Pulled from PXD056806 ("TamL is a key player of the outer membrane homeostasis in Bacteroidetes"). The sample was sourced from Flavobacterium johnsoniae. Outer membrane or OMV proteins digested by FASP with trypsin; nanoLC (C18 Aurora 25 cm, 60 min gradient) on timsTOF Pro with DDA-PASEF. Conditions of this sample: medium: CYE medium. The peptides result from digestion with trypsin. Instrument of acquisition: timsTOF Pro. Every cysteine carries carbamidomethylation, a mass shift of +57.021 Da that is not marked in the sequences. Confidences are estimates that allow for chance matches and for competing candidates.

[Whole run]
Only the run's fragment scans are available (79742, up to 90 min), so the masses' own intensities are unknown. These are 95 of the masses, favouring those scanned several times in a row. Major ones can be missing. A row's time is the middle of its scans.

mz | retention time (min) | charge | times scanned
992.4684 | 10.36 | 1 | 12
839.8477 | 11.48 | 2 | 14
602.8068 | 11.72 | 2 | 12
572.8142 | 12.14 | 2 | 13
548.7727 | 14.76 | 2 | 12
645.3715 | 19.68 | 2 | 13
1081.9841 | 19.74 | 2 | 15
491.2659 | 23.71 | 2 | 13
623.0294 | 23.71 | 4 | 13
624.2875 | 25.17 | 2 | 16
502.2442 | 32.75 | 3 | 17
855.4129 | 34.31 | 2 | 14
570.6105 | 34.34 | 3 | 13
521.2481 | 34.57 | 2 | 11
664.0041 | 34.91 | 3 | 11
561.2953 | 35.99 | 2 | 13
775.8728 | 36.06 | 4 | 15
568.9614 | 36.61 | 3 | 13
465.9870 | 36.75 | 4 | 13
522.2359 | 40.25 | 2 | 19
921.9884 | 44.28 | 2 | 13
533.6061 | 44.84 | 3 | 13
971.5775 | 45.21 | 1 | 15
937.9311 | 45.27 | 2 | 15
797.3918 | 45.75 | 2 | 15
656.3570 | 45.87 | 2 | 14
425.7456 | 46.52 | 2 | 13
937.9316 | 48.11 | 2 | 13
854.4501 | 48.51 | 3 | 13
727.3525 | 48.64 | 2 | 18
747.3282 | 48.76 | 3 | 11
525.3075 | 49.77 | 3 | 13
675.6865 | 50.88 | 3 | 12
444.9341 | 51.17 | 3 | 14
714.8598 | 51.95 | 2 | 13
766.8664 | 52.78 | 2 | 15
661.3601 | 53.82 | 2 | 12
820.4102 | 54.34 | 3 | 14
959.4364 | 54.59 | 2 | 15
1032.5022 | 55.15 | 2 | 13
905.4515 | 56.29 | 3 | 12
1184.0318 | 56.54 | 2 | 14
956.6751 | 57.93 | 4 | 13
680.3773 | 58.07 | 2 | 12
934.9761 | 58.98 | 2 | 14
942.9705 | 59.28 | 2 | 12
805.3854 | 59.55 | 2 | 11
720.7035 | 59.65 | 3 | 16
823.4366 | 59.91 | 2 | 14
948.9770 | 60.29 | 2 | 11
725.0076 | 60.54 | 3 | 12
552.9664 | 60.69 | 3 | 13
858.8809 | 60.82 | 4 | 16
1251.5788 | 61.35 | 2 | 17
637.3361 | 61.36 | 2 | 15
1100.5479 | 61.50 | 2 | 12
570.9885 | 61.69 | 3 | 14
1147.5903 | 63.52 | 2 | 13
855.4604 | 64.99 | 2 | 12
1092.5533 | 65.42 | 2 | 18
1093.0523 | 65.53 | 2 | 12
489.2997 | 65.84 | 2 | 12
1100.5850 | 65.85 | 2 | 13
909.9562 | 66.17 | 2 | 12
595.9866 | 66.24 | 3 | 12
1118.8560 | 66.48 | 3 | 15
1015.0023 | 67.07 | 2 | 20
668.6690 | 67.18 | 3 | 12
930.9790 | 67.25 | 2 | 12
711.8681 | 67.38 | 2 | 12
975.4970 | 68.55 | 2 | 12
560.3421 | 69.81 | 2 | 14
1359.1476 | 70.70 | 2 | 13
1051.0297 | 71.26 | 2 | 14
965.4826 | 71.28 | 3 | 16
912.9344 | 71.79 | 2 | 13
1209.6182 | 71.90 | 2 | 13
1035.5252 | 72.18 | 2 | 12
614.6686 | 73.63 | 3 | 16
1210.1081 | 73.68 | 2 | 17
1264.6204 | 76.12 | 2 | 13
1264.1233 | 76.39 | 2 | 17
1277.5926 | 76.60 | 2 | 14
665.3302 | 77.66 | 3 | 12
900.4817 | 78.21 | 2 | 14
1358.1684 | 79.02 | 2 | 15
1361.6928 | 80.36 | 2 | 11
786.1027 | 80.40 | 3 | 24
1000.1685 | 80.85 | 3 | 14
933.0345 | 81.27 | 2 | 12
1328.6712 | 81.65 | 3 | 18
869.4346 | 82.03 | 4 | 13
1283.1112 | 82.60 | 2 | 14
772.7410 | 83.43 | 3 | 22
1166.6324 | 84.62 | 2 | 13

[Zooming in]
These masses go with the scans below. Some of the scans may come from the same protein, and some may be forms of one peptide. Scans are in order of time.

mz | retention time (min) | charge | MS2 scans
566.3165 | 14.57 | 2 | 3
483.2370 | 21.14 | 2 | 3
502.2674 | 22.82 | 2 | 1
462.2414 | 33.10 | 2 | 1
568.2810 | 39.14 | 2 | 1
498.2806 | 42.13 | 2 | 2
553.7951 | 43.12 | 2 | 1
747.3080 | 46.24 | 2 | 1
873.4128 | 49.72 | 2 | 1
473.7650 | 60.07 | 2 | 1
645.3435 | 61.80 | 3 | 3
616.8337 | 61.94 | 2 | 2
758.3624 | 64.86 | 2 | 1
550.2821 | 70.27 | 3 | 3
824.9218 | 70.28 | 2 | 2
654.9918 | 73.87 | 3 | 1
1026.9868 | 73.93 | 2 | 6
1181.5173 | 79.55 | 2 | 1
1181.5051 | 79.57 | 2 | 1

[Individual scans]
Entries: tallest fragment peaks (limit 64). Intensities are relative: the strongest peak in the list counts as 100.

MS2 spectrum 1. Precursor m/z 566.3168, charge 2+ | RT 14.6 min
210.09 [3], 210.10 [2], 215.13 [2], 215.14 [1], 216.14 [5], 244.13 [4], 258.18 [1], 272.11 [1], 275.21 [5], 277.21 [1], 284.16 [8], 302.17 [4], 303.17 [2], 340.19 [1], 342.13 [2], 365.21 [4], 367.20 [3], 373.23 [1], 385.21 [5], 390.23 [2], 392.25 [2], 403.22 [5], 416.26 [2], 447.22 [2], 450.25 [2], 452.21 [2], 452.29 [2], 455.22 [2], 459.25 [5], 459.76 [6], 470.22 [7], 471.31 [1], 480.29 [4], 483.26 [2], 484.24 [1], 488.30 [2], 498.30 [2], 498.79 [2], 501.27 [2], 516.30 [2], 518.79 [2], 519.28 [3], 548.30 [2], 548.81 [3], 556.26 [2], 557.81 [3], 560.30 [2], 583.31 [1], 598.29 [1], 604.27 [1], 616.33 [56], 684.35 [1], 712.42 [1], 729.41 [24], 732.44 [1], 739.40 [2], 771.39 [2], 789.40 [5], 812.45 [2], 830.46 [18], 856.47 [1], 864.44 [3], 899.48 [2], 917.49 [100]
Peak identities: 215.14 -> b2, 258.18 -> y2-NH3, 275.21 -> y2, 284.16 -> b3-H2O, 302.17 -> b3, 340.19 -> internal LPE, 342.13 -> internal PED, 365.21 -> y6^2+, 385.21 -> b4-H2O, 390.23 -> y3, 403.22 -> b4, 450.25 -> y8-H2O^2+, 459.25 -> y8^2+, 470.22 -> internal PEDK, 498.30 -> b5-H2O, 501.27 -> y4-H2O, 516.30 -> b5, 519.28 -> y4, 557.81 -> precursor-NH3^2+, 616.33 -> y5, 729.41 -> y6, 812.45 -> y7-H2O, 830.46 -> y7, 899.48 -> y8-H2O, 917.49 -> y8
Peptide call: TISTLPEDKK (99%)
Protein: oxoglutarate dehydrogenase (succinyl-transferring) (SAMN05444388_101694, A0A1M6QCM0)

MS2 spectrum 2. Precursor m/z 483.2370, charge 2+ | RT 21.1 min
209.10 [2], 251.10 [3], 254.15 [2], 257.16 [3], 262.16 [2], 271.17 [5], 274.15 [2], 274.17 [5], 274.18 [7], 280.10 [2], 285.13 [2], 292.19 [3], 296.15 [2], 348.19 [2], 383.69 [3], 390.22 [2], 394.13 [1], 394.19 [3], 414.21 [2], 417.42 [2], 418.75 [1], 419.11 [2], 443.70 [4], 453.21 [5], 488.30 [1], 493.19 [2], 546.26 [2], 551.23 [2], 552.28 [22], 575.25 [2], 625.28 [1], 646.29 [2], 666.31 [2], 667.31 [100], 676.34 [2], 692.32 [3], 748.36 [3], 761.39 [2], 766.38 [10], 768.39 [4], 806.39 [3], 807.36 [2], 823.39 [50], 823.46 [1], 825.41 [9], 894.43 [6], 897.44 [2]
Peak identities: 257.16 -> y2-NH3, 274.18 -> y2, 383.69 -> y6^2+, 394.13 -> internal DYD, 414.21 -> b5, 552.28 -> y4, 667.31 -> y5, 748.36 -> y6-H2O, 766.38 -> y6, 823.39 -> y7, 894.43 -> y8
Peptide call: AAGVDYDVR (99%)
Protein: NADH-quinone oxidoreductase subunit D (nuoD, A5FKI7)

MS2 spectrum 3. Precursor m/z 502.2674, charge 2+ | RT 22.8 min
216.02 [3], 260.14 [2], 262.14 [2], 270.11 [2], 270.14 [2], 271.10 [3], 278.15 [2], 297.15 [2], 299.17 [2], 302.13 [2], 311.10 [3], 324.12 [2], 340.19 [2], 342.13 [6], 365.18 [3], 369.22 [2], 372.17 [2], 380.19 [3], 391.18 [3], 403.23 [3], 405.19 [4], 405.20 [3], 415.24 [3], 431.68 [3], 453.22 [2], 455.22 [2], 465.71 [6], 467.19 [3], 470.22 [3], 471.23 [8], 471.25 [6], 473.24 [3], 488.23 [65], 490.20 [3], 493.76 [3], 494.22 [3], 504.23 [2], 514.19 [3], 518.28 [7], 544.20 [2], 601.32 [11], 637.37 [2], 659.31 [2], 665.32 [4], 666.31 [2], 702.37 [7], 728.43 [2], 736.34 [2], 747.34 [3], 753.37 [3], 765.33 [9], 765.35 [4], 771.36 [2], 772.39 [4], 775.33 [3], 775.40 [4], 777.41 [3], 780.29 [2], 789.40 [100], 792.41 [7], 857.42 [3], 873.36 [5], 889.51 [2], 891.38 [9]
Relative to scan 1, this peptide measures about 128.10 Da lighter. Shifted by that mass: that scan's y3 to 262.14 (y2 here), y4 to 391.18 (y3 here), y5 to 488.23 (y4 here), y6 to 601.32 (y5 here), y7 to 702.37 (y6 here).
Peak identities: 262.14 -> y2, 324.12 -> internal PED-H2O, 340.19 -> internal LPE, 342.13 -> internal PED, 391.18 -> y3, 455.22 -> internal LPED, 470.22 -> y4-H2O, 488.23 -> y4, 493.76 -> precursor-NH3^2+, 601.32 -> y5, 702.37 -> y6, 789.40 -> y7, 857.42 -> b8
Peptide call: TISTLPEDK (99%)
Protein: oxoglutarate dehydrogenase (succinyl-transferring) (SAMN05444388_101694, A0A1M6QCM0)

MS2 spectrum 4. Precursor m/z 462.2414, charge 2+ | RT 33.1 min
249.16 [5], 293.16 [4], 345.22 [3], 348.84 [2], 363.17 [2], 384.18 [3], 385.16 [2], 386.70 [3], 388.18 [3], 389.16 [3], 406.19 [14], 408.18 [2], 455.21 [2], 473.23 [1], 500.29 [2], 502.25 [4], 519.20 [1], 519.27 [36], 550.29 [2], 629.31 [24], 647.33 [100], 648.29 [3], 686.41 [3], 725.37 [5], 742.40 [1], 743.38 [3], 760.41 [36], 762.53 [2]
Peak identities: 249.16 -> a2, 388.18 -> y3-H2O, 389.16 -> y3-NH3, 406.19 -> y3, 500.29 -> b4-H2O, 502.25 -> y4-NH3, 519.27 -> y4, 647.33 -> y5, 743.38 -> y6-NH3, 760.41 -> y6
Peptide call: YLQLCAR (99%)
Protein: oxoglutarate dehydrogenase (succinyl-transferring) (SAMN05444388_101694, A0A1M6QCM0)

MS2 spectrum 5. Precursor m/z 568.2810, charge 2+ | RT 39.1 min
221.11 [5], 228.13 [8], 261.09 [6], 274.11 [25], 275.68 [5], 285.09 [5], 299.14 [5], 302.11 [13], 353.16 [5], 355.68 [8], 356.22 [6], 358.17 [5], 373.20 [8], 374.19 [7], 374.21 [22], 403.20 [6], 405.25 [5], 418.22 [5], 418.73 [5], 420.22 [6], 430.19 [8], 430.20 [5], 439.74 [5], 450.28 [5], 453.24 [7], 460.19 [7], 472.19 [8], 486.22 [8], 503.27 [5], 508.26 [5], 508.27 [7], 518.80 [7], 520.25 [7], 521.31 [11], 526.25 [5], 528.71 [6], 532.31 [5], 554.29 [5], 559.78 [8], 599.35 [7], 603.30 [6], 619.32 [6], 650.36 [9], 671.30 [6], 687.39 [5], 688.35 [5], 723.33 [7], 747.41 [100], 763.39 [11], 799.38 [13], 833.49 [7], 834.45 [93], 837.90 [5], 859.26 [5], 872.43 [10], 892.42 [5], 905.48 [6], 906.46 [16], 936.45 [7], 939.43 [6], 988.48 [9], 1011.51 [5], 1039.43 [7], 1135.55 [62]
Peak identities: 274.11 -> a2, 302.11 -> b2, 374.21 -> y6^2+, 450.28 -> y3, 486.22 -> b8-H2O^2+, 521.31 -> y4, 559.78 -> precursor-NH3^2+, 650.36 -> y5, 747.41 -> y6, 834.45 -> y7, 1135.55 -> precursor
Peptide call: DWSPEAFRK (99%)
Protein: NADH-quinone oxidoreductase subunit D (nuoD, A5FKI7)

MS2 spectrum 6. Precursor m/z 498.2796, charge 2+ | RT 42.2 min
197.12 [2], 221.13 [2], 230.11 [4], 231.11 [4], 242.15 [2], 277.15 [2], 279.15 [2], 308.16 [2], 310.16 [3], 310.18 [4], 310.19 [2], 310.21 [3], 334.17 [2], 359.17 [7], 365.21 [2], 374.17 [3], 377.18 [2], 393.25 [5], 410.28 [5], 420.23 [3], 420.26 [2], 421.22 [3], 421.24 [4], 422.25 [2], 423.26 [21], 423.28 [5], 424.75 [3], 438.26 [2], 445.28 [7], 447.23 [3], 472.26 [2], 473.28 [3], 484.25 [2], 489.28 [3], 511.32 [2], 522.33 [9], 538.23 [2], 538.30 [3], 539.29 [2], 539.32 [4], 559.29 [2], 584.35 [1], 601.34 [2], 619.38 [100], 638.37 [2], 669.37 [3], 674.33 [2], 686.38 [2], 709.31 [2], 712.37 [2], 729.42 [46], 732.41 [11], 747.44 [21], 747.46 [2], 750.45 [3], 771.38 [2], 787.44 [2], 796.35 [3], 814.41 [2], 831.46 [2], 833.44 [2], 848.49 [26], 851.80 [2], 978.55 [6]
Peak identities: 221.13 -> a2, 230.11 -> internal TQ, 231.11 -> b2-H2O, 277.15 -> internal LY, 310.18 -> y2, 310.21 -> internal PVL, 359.17 -> b3-H2O, 377.18 -> b3, 423.26 -> y3, 424.75 -> y7^2+, 489.28 -> precursor-H2O^2+, 522.33 -> y4, 619.38 -> y5, 669.37 -> b6-NH3, 686.38 -> b6, 747.44 -> y6, 831.46 -> y7-NH3, 848.49 -> y7
Peptide call: FTQPVLYK (99%)
Protein: oxoglutarate dehydrogenase (succinyl-transferring) (SAMN05444388_101694, A0A1M6QCM0)

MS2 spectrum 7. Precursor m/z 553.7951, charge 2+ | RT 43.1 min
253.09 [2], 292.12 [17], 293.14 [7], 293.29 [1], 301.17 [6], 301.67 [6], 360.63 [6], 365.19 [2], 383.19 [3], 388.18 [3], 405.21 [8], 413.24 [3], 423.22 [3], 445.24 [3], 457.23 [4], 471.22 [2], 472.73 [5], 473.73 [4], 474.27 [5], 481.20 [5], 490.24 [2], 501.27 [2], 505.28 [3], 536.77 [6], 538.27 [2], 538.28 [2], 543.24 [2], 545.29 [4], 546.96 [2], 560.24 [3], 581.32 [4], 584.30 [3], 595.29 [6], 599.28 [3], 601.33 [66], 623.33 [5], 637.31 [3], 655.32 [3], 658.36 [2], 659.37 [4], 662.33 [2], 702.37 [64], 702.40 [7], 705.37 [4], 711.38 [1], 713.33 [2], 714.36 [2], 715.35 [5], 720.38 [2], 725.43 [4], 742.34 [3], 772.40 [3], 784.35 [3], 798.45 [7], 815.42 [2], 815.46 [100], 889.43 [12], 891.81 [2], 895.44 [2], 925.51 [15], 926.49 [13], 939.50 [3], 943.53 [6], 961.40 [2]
Peak identities: 292.12 -> b2, 301.17 -> y5^2+, 388.18 -> b3-NH3, 405.21 -> b3, 413.24 -> internal TPLT, 545.29 -> precursor-NH3^2+, 584.30 -> y5-NH3, 601.33 -> y5, 702.37 -> y6, 815.46 -> y7, 925.51 -> y8-H2O, 926.49 -> y8-NH3, 943.53 -> y8
Peptide call: YQITPLTDR (98%)
Protein: NADH-quinone oxidoreductase subunit D (nuoD, A5FKI7)

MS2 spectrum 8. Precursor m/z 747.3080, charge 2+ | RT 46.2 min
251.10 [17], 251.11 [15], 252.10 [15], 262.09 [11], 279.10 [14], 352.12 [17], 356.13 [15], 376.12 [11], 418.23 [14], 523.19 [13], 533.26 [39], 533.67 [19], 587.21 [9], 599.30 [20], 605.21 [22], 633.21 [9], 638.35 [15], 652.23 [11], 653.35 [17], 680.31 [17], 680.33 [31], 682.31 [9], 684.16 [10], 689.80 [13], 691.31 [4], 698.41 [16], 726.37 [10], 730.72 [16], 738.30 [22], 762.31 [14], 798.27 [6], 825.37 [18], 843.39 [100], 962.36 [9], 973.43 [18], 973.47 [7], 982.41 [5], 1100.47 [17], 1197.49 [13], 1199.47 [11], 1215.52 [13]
Peak identities: 251.11 -> a2, 279.10 -> b2, 376.12 -> b3-H2O, 418.23 -> y4, 533.26 -> y5, 633.21 -> b5-H2O, 680.33 -> y6, 689.80 -> y11^2+, 738.30 -> precursor-H2O^2+, 825.37 -> y7-H2O, 843.39 -> y7, 1197.49 -> y10-H2O, 1215.52 -> y10
Peptide call: DYDQEYFDGDVK (99%)
Protein: oxoglutarate dehydrogenase (succinyl-transferring) (SAMN05444388_101694, A0A1M6QCM0)

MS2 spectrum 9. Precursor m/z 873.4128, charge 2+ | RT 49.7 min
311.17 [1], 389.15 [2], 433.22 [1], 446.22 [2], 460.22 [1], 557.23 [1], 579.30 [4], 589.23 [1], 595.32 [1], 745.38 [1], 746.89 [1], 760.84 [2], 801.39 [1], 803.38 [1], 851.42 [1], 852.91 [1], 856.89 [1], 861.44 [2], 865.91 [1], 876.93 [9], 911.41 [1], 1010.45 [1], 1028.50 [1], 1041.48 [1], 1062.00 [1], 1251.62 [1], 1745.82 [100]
Peak identities: 460.22 -> y4, 579.30 -> y10^2+, 589.23 -> b4, 745.38 -> y6, 801.39 -> b6, 1745.82 -> precursor
Peptide call: FYYDIVAERENNGR (90%)
Protein: oxoglutarate dehydrogenase (succinyl-transferring) (SAMN05444388_101694, A0A1M6QCM0)

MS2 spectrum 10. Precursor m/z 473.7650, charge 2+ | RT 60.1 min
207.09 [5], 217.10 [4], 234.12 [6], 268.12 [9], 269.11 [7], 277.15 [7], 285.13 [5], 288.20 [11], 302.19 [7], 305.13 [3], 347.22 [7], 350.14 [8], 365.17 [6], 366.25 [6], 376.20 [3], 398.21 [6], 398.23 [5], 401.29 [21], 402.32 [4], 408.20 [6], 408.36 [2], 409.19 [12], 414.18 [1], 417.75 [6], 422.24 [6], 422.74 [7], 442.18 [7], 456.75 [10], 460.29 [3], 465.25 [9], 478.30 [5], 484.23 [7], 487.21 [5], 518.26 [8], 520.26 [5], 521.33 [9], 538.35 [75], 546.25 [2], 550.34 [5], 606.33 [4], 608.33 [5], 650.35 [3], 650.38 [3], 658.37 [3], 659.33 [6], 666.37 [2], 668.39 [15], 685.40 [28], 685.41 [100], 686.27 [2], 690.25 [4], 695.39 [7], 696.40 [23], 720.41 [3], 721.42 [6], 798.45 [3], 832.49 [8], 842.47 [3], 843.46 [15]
Peak identities: 285.13 -> internal FH, 288.20 -> y2, 401.29 -> y3, 409.19 -> b3, 521.33 -> y4-NH3, 538.35 -> y4, 546.25 -> b4, 659.33 -> b5, 668.39 -> y5-NH3, 685.41 -> y5, 832.49 -> y6
Peptide call: NFFHLLR (98%)
Protein: oxoglutarate dehydrogenase (succinyl-transferring) (SAMN05444388_101694, A0A1M6QCM0)

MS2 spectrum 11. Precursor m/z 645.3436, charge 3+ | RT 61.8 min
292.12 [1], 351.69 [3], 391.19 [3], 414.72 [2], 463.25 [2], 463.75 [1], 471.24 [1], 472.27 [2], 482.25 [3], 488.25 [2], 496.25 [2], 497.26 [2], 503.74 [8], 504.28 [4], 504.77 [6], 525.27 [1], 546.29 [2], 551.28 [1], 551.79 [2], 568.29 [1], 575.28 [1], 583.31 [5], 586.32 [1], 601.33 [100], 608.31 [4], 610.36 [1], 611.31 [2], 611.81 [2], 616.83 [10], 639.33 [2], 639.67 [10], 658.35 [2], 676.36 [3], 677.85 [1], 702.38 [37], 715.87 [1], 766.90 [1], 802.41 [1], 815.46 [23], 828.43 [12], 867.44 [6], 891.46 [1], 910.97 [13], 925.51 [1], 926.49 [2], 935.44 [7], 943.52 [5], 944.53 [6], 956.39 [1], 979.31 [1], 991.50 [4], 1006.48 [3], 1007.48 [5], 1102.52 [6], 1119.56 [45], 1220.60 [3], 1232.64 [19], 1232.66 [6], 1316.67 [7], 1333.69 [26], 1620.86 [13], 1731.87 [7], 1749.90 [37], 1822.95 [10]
Against scan 7, the neutral mass is about 827.43 Da heavier. The peaks in common include that scan's y5, y6, y7 and y8. Shifted by that mass: that scan's b2 to 1119.56 (b9 here), b3 to 1232.64 (b10 here).
Peak identities: 351.69 -> y6^2+, 391.19 -> y3, 414.72 -> b7^2+, 463.25 -> y8-H2O^2+, 463.75 -> y8-NH3^2+, 472.27 -> y8^2+, 496.25 -> b8^2+, 504.28 -> y4, 551.28 -> b9-H2O^2+, 583.31 -> y5-H2O, 601.33 -> y5, 608.31 -> b10-NH3^2+, 616.83 -> b10^2+, 639.33 -> precursor-H2O^3+, 639.67 -> precursor-NH3^3+, 658.35 -> b11-H2O^2+, 702.38 -> y6, 715.87 -> b12^2+, 802.41 -> y13-NH3^2+, 815.46 -> y7, 828.43 -> b7, 910.97 -> y15^2+, 925.51 -> y8-H2O, 926.49 -> y8-NH3, 943.52 -> y8, 944.53 -> y8 isotope, 991.50 -> b8, 1102.52 -> b9-NH3, 1119.56 -> b9, 1232.64 -> b10, 1316.67 -> b11-NH3, 1333.69 -> b11, 1620.86 -> y13, 1731.87 -> y14-H2O, 1749.90 -> y14
Peptide call: IAENRPFYQITPLTDR (99%)
Protein: NADH-quinone oxidoreductase subunit D (nuoD, A5FKI7)

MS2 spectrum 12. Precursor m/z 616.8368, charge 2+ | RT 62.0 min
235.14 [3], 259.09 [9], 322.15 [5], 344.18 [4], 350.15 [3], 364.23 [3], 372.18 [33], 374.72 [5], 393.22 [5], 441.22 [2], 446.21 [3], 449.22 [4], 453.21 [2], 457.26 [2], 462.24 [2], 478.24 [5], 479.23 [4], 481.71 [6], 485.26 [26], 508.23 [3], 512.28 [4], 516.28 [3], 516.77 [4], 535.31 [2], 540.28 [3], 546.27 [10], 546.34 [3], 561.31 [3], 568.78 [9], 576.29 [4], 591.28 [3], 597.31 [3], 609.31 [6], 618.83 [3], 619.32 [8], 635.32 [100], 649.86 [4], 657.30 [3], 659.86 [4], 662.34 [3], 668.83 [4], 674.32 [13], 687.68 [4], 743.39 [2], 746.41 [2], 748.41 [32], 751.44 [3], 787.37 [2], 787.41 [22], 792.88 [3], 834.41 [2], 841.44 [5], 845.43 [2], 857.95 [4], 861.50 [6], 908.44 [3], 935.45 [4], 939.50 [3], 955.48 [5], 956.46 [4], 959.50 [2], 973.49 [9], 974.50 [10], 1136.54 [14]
Peak identities: 259.09 -> b2, 344.18 -> a3, 372.18 -> b3, 441.22 -> y3, 485.26 -> b4, 635.32 -> y5, 748.41 -> y6, 861.50 -> y7
Peptide call: [+42.0106]-SELLLPPEHR (99%)
Protein: NADH-quinone oxidoreductase subunit D (nuoD, A5FKI7)

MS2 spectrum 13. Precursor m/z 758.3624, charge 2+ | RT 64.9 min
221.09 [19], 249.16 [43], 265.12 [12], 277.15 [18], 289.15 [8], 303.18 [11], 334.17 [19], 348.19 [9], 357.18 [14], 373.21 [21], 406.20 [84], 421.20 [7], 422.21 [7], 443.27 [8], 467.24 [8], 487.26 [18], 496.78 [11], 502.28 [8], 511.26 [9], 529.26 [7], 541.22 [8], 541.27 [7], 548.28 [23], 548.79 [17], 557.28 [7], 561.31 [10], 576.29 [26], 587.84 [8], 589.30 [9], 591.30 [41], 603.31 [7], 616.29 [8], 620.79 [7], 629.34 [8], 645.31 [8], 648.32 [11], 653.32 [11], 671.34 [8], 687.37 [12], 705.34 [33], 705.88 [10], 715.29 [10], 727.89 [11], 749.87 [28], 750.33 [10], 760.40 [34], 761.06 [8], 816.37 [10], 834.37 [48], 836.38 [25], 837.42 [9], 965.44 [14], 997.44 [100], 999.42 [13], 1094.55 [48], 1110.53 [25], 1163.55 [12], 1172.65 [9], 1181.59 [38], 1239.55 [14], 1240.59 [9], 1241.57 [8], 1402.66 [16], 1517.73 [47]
Peak identities: 249.16 -> a2, 277.15 -> b2, 303.18 -> y3, 406.20 -> b3, 576.29 -> y5, 705.34 -> y6, 816.37 -> y7-H2O, 834.37 -> y7, 997.44 -> y8, 1110.53 -> y9, 1239.55 -> y10
Peptide call: IYEIYEEICGAR (99%)
Protein: NADH-quinone oxidoreductase subunit D (nuoD, A5FKI7)

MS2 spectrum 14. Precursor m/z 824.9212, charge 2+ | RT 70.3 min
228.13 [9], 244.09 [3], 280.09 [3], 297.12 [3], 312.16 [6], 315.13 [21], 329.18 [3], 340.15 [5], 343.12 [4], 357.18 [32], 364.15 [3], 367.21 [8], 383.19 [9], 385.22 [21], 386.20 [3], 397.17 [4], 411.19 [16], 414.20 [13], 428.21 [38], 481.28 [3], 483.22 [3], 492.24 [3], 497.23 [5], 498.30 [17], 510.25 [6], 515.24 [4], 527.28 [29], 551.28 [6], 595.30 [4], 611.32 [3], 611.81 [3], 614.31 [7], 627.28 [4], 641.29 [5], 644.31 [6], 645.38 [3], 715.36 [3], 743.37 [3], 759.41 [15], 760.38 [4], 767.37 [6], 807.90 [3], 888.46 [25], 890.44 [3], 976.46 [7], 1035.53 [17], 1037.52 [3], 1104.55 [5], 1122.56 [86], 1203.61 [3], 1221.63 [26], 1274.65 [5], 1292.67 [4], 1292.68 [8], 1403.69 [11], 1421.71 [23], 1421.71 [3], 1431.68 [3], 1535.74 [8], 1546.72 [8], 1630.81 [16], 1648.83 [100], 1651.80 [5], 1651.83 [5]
Peak identities: 228.13 -> b2, 244.09 -> internal NE, 297.12 -> internal NEA-H2O, 315.13 -> internal NEA, 329.18 -> a3, 340.15 -> b3-NH3, 357.18 -> b3, 364.15 -> internal SFE, 367.21 -> y3-H2O, 385.22 -> y3, 411.19 -> b4-NH3, 414.20 -> internal NEAV, 428.21 -> b4, 481.28 -> y4-NH3, 498.30 -> y4, 510.25 -> b5-NH3, 527.28 -> b5, 611.32 -> y10^2+, 611.81 -> y10^2+ isotope, 614.31 -> b6, 645.38 -> y5, 743.37 -> b7-H2O, 759.41 -> y6, 888.46 -> y7, 890.44 -> b8, 1035.53 -> y8, 1104.55 -> y9-H2O, 1122.56 -> y9, 1203.61 -> y10-H2O, 1221.63 -> y10, 1274.65 -> y11-H2O, 1292.67 -> y11, 1403.69 -> y12-H2O, 1421.71 -> y12, 1535.74 -> y13, 1648.83 -> precursor
Peptide call: LNEAVSFENFLHTK (99%)
Protein: oxoglutarate dehydrogenase (succinyl-transferring) (SAMN05444388_101694, A0A1M6QCM0)

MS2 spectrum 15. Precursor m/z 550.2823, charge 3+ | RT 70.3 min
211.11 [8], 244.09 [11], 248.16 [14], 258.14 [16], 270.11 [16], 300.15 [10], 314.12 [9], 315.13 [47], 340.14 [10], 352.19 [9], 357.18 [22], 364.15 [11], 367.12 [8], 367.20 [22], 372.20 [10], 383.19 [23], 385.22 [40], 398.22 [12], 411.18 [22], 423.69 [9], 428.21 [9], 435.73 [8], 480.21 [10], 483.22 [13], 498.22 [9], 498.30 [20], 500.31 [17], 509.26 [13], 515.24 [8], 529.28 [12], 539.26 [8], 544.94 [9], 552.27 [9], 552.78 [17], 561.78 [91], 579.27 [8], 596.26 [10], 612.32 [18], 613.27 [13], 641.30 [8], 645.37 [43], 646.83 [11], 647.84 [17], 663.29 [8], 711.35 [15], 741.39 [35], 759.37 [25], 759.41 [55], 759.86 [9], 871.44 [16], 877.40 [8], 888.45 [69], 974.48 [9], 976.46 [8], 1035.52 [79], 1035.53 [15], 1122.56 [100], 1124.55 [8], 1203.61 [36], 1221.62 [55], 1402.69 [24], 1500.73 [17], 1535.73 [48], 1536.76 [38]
Same neutral mass as scan 14, at another charge and at about the same time. Recurring here: that scan's y4, y5, y6, y7, y8, y9, y10 and y13.
Peak identities: 211.11 -> b2-NH3, 244.09 -> internal NE, 248.16 -> y2, 300.15 -> internal EAV, 315.13 -> internal NEA, 340.14 -> b3-NH3, 352.19 -> internal LHT, 357.18 -> b3, 364.15 -> internal SFE, 367.20 -> y3-H2O, 385.22 -> y3, 398.22 -> internal FLH, 411.18 -> b4-NH3, 428.21 -> b4, 435.73 -> y7-H2O^2+, 498.30 -> y4, 509.26 -> y8-H2O^2+, 552.78 -> y9-H2O^2+, 561.78 -> y9^2+, 645.37 -> y5, 646.83 -> y11^2+, 711.35 -> y12^2+, 741.39 -> y6-H2O, 759.37 -> y13-H2O^2+, 759.41 -> y6, 759.86 -> y13-NH3^2+, 871.44 -> y7-NH3, 888.45 -> y7, 1035.52 -> y8, 1122.56 -> y9, 1203.61 -> y10-H2O, 1221.62 -> y10, 1535.73 -> y13
Peptide call: LNEAVSFENFLHTK (99%)
Protein: oxoglutarate dehydrogenase (succinyl-transferring) (SAMN05444388_101694, A0A1M6QCM0)

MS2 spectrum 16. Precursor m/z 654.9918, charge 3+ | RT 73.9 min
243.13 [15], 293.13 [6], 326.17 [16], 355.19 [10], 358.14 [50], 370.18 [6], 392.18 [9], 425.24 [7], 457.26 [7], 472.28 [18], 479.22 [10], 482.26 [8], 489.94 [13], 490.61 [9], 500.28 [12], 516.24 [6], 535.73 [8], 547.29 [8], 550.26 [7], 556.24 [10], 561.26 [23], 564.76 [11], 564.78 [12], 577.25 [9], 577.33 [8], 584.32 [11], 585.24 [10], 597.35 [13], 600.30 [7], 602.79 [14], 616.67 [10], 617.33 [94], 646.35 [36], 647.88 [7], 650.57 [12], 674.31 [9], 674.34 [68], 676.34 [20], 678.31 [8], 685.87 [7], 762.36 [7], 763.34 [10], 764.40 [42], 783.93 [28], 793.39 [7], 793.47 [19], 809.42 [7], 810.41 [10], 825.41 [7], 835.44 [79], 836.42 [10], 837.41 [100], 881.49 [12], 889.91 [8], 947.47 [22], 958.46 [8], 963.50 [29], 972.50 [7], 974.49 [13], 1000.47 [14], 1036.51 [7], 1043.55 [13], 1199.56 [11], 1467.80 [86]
Peak identities: 358.14 -> internal PEM, 482.26 -> y8^2+, 561.26 -> b4, 564.76 -> b8^2+, 600.30 -> b9^2+, 617.33 -> y5, 646.35 -> a5, 674.34 -> b5, 764.40 -> y6, 809.42 -> a6, 835.44 -> y7, 837.41 -> b6, 963.50 -> y8, 1000.47 -> b7, 1199.56 -> b9
Peptide call: RPCFIYYQAFPEMIK (99%)
Protein: NADH-quinone oxidoreductase subunit D (nuoD, A5FKI7)

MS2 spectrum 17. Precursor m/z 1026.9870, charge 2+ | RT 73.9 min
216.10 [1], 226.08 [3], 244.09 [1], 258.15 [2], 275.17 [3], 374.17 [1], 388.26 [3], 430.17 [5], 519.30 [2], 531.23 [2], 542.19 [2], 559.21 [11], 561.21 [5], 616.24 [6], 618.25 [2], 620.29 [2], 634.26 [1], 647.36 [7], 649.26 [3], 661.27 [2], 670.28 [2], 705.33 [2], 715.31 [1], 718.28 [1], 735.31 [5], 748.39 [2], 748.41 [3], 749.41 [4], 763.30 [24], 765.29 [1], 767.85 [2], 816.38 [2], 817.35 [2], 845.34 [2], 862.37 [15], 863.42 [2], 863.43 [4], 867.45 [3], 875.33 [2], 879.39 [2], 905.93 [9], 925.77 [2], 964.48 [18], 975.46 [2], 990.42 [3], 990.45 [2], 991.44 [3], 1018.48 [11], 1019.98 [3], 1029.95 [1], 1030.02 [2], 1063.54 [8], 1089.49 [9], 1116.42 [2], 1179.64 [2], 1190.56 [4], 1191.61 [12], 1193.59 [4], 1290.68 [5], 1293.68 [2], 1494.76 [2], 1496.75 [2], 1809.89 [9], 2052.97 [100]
Peak identities: 216.10 -> a2, 226.08 -> b2-H2O, 244.09 -> b2, 258.15 -> y2-NH3, 275.17 -> y2, 388.26 -> y3, 430.17 -> b3, 519.30 -> y4, 542.19 -> b4-NH3, 559.21 -> b4, 616.24 -> b5, 647.36 -> y5, 735.31 -> a6, 748.41 -> y6, 763.30 -> b6, 845.34 -> b7-NH3, 862.37 -> b7, 863.43 -> y7, 964.48 -> y8, 990.42 -> b8, 1018.48 -> precursor-NH3^2+, 1063.54 -> y9, 1089.49 -> b9, 1190.56 -> b10, 1191.61 -> y10, 1290.68 -> y11, 1494.76 -> y13, 1809.89 -> y15, 2052.97 -> precursor
Peptide call: NEWEGFVQVTDTQMLQK (99%)
Protein: oxoglutarate dehydrogenase (succinyl-transferring) (SAMN05444388_101694, A0A1M6QCM0)

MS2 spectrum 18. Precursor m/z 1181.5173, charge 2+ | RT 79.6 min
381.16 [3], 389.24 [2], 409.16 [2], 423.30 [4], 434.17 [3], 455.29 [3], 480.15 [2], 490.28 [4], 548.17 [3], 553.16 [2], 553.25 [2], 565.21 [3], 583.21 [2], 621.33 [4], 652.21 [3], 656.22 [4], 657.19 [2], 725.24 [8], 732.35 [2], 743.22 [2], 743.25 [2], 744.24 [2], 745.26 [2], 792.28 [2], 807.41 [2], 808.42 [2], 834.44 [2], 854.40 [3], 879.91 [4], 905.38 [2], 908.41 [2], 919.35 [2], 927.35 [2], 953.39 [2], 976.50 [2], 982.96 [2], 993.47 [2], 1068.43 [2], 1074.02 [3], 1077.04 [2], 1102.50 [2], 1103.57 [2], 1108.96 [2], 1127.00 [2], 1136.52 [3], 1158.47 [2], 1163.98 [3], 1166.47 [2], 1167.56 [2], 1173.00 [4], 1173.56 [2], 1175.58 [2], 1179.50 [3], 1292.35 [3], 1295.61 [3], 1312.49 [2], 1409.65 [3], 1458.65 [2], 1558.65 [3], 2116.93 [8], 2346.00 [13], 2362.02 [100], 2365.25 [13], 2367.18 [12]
Peak identities: 381.16 -> a3, 389.24 -> y3, 409.16 -> b3, 490.28 -> y4, 621.33 -> y5, 656.22 -> b5, 725.24 -> b6-H2O, 743.25 -> b6, 807.41 -> y6, 953.39 -> b8, 993.47 -> y7, 1173.00 -> precursor-NH3^2+, 1295.61 -> y10, 1312.49 -> b11, 1409.65 -> y11, 2116.93 -> y17, 2362.02 -> precursor
Peptide call: MNYCSSPINNMGWWMTLEK (99%)
Protein: NADH-quinone oxidoreductase subunit D (nuoD, A5FKI7)

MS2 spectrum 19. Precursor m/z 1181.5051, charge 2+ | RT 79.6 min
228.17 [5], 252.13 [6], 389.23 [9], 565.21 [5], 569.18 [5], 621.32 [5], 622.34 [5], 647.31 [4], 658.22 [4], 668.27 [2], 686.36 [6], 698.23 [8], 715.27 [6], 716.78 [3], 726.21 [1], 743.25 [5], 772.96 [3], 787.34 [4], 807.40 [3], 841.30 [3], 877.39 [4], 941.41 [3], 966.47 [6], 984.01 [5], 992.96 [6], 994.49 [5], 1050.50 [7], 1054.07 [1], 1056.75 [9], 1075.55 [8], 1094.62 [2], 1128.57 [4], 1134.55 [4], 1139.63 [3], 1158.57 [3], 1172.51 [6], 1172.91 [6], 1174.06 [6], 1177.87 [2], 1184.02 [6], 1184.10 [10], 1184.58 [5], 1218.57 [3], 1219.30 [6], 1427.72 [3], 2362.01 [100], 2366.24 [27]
The same precursor as scan 18 and at about the same time. The peaks in common include that scan's b6, y3, y5 and y6.
Peak identities: 389.23 -> y3, 569.18 -> b4, 621.32 -> y5, 726.21 -> b6-NH3, 743.25 -> b6, 807.40 -> y6, 1050.50 -> y8, 1172.51 -> precursor-H2O^2+, 2362.01 -> precursor
Peptide call: MNYCSSPINNMGWWMTLEK (90%)
Protein: NADH-quinone oxidoreductase subunit D (nuoD, A5FKI7)

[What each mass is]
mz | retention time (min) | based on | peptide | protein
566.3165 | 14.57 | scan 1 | TISTLPEDKK | oxoglutarate dehydrogenase (succinyl-transferring) (A0A1M6QCM0)
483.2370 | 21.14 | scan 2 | AAGVDYDVR | nuoD
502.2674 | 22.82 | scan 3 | TISTLPEDK | oxoglutarate dehydrogenase (succinyl-transferring) (A0A1M6QCM0)
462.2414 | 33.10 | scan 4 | YLQLCAR | oxoglutarate dehydrogenase (succinyl-transferring) (A0A1M6QCM0)
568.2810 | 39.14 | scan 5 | DWSPEAFRK | nuoD
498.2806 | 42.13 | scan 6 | FTQPVLYK | oxoglutarate dehydrogenase (succinyl-transferring) (A0A1M6QCM0)
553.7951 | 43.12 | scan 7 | YQITPLTDR | nuoD
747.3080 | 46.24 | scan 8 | DYDQEYFDGDVK | oxoglutarate dehydrogenase (succinyl-transferring) (A0A1M6QCM0)
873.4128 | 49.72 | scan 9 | FYYDIVAERENNGR | oxoglutarate dehydrogenase (succinyl-transferring) (A0A1M6QCM0)
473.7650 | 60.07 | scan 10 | NFFHLLR | oxoglutarate dehydrogenase (succinyl-transferring) (A0A1M6QCM0)
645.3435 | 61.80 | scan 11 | IAENRPFYQITPLTDR | nuoD
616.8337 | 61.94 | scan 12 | [+42.0106]-SELLLPPEHR | nuoD
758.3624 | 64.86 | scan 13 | IYEIYEEICGAR | nuoD
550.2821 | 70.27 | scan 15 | LNEAVSFENFLHTK | oxoglutarate dehydrogenase (succinyl-transferring) (A0A1M6QCM0)
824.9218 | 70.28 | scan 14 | LNEAVSFENFLHTK | oxoglutarate dehydrogenase (succinyl-transferring) (A0A1M6QCM0)
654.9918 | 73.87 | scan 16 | RPCFIYYQAFPEMIK | nuoD
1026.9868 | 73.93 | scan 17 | NEWEGFVQVTDTQMLQK | oxoglutarate dehydrogenase (succinyl-transferring) (A0A1M6QCM0)
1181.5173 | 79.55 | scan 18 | MNYCSSPINNMGWWMTLEK | nuoD
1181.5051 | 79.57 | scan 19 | MNYCSSPINNMGWWMTLEK | nuoD

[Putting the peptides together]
- Scans 1, 3, 4, 6, 8, 9, 10, 14, 15 and 17: 9 peptides of oxoglutarate dehydrogenase (succinyl-transferring) (SAMN05444388_101694, A0A1M6QCM0). These scans cover residues 195-208, 274-285, 457-464, 523-539, 555-564, 731-737, 750-756 and 817-830 of its 924 residues.
- Scans 2, 5, 7, 11, 12, 13, 16, 18 and 19: 8 peptides of NADH-quinone oxidoreductase subunit D (nuoD, A5FKI7). These scans cover residues 2-11, 71-105, 158-169, 183-191, 243-251 and 375-389 of its 412 residues.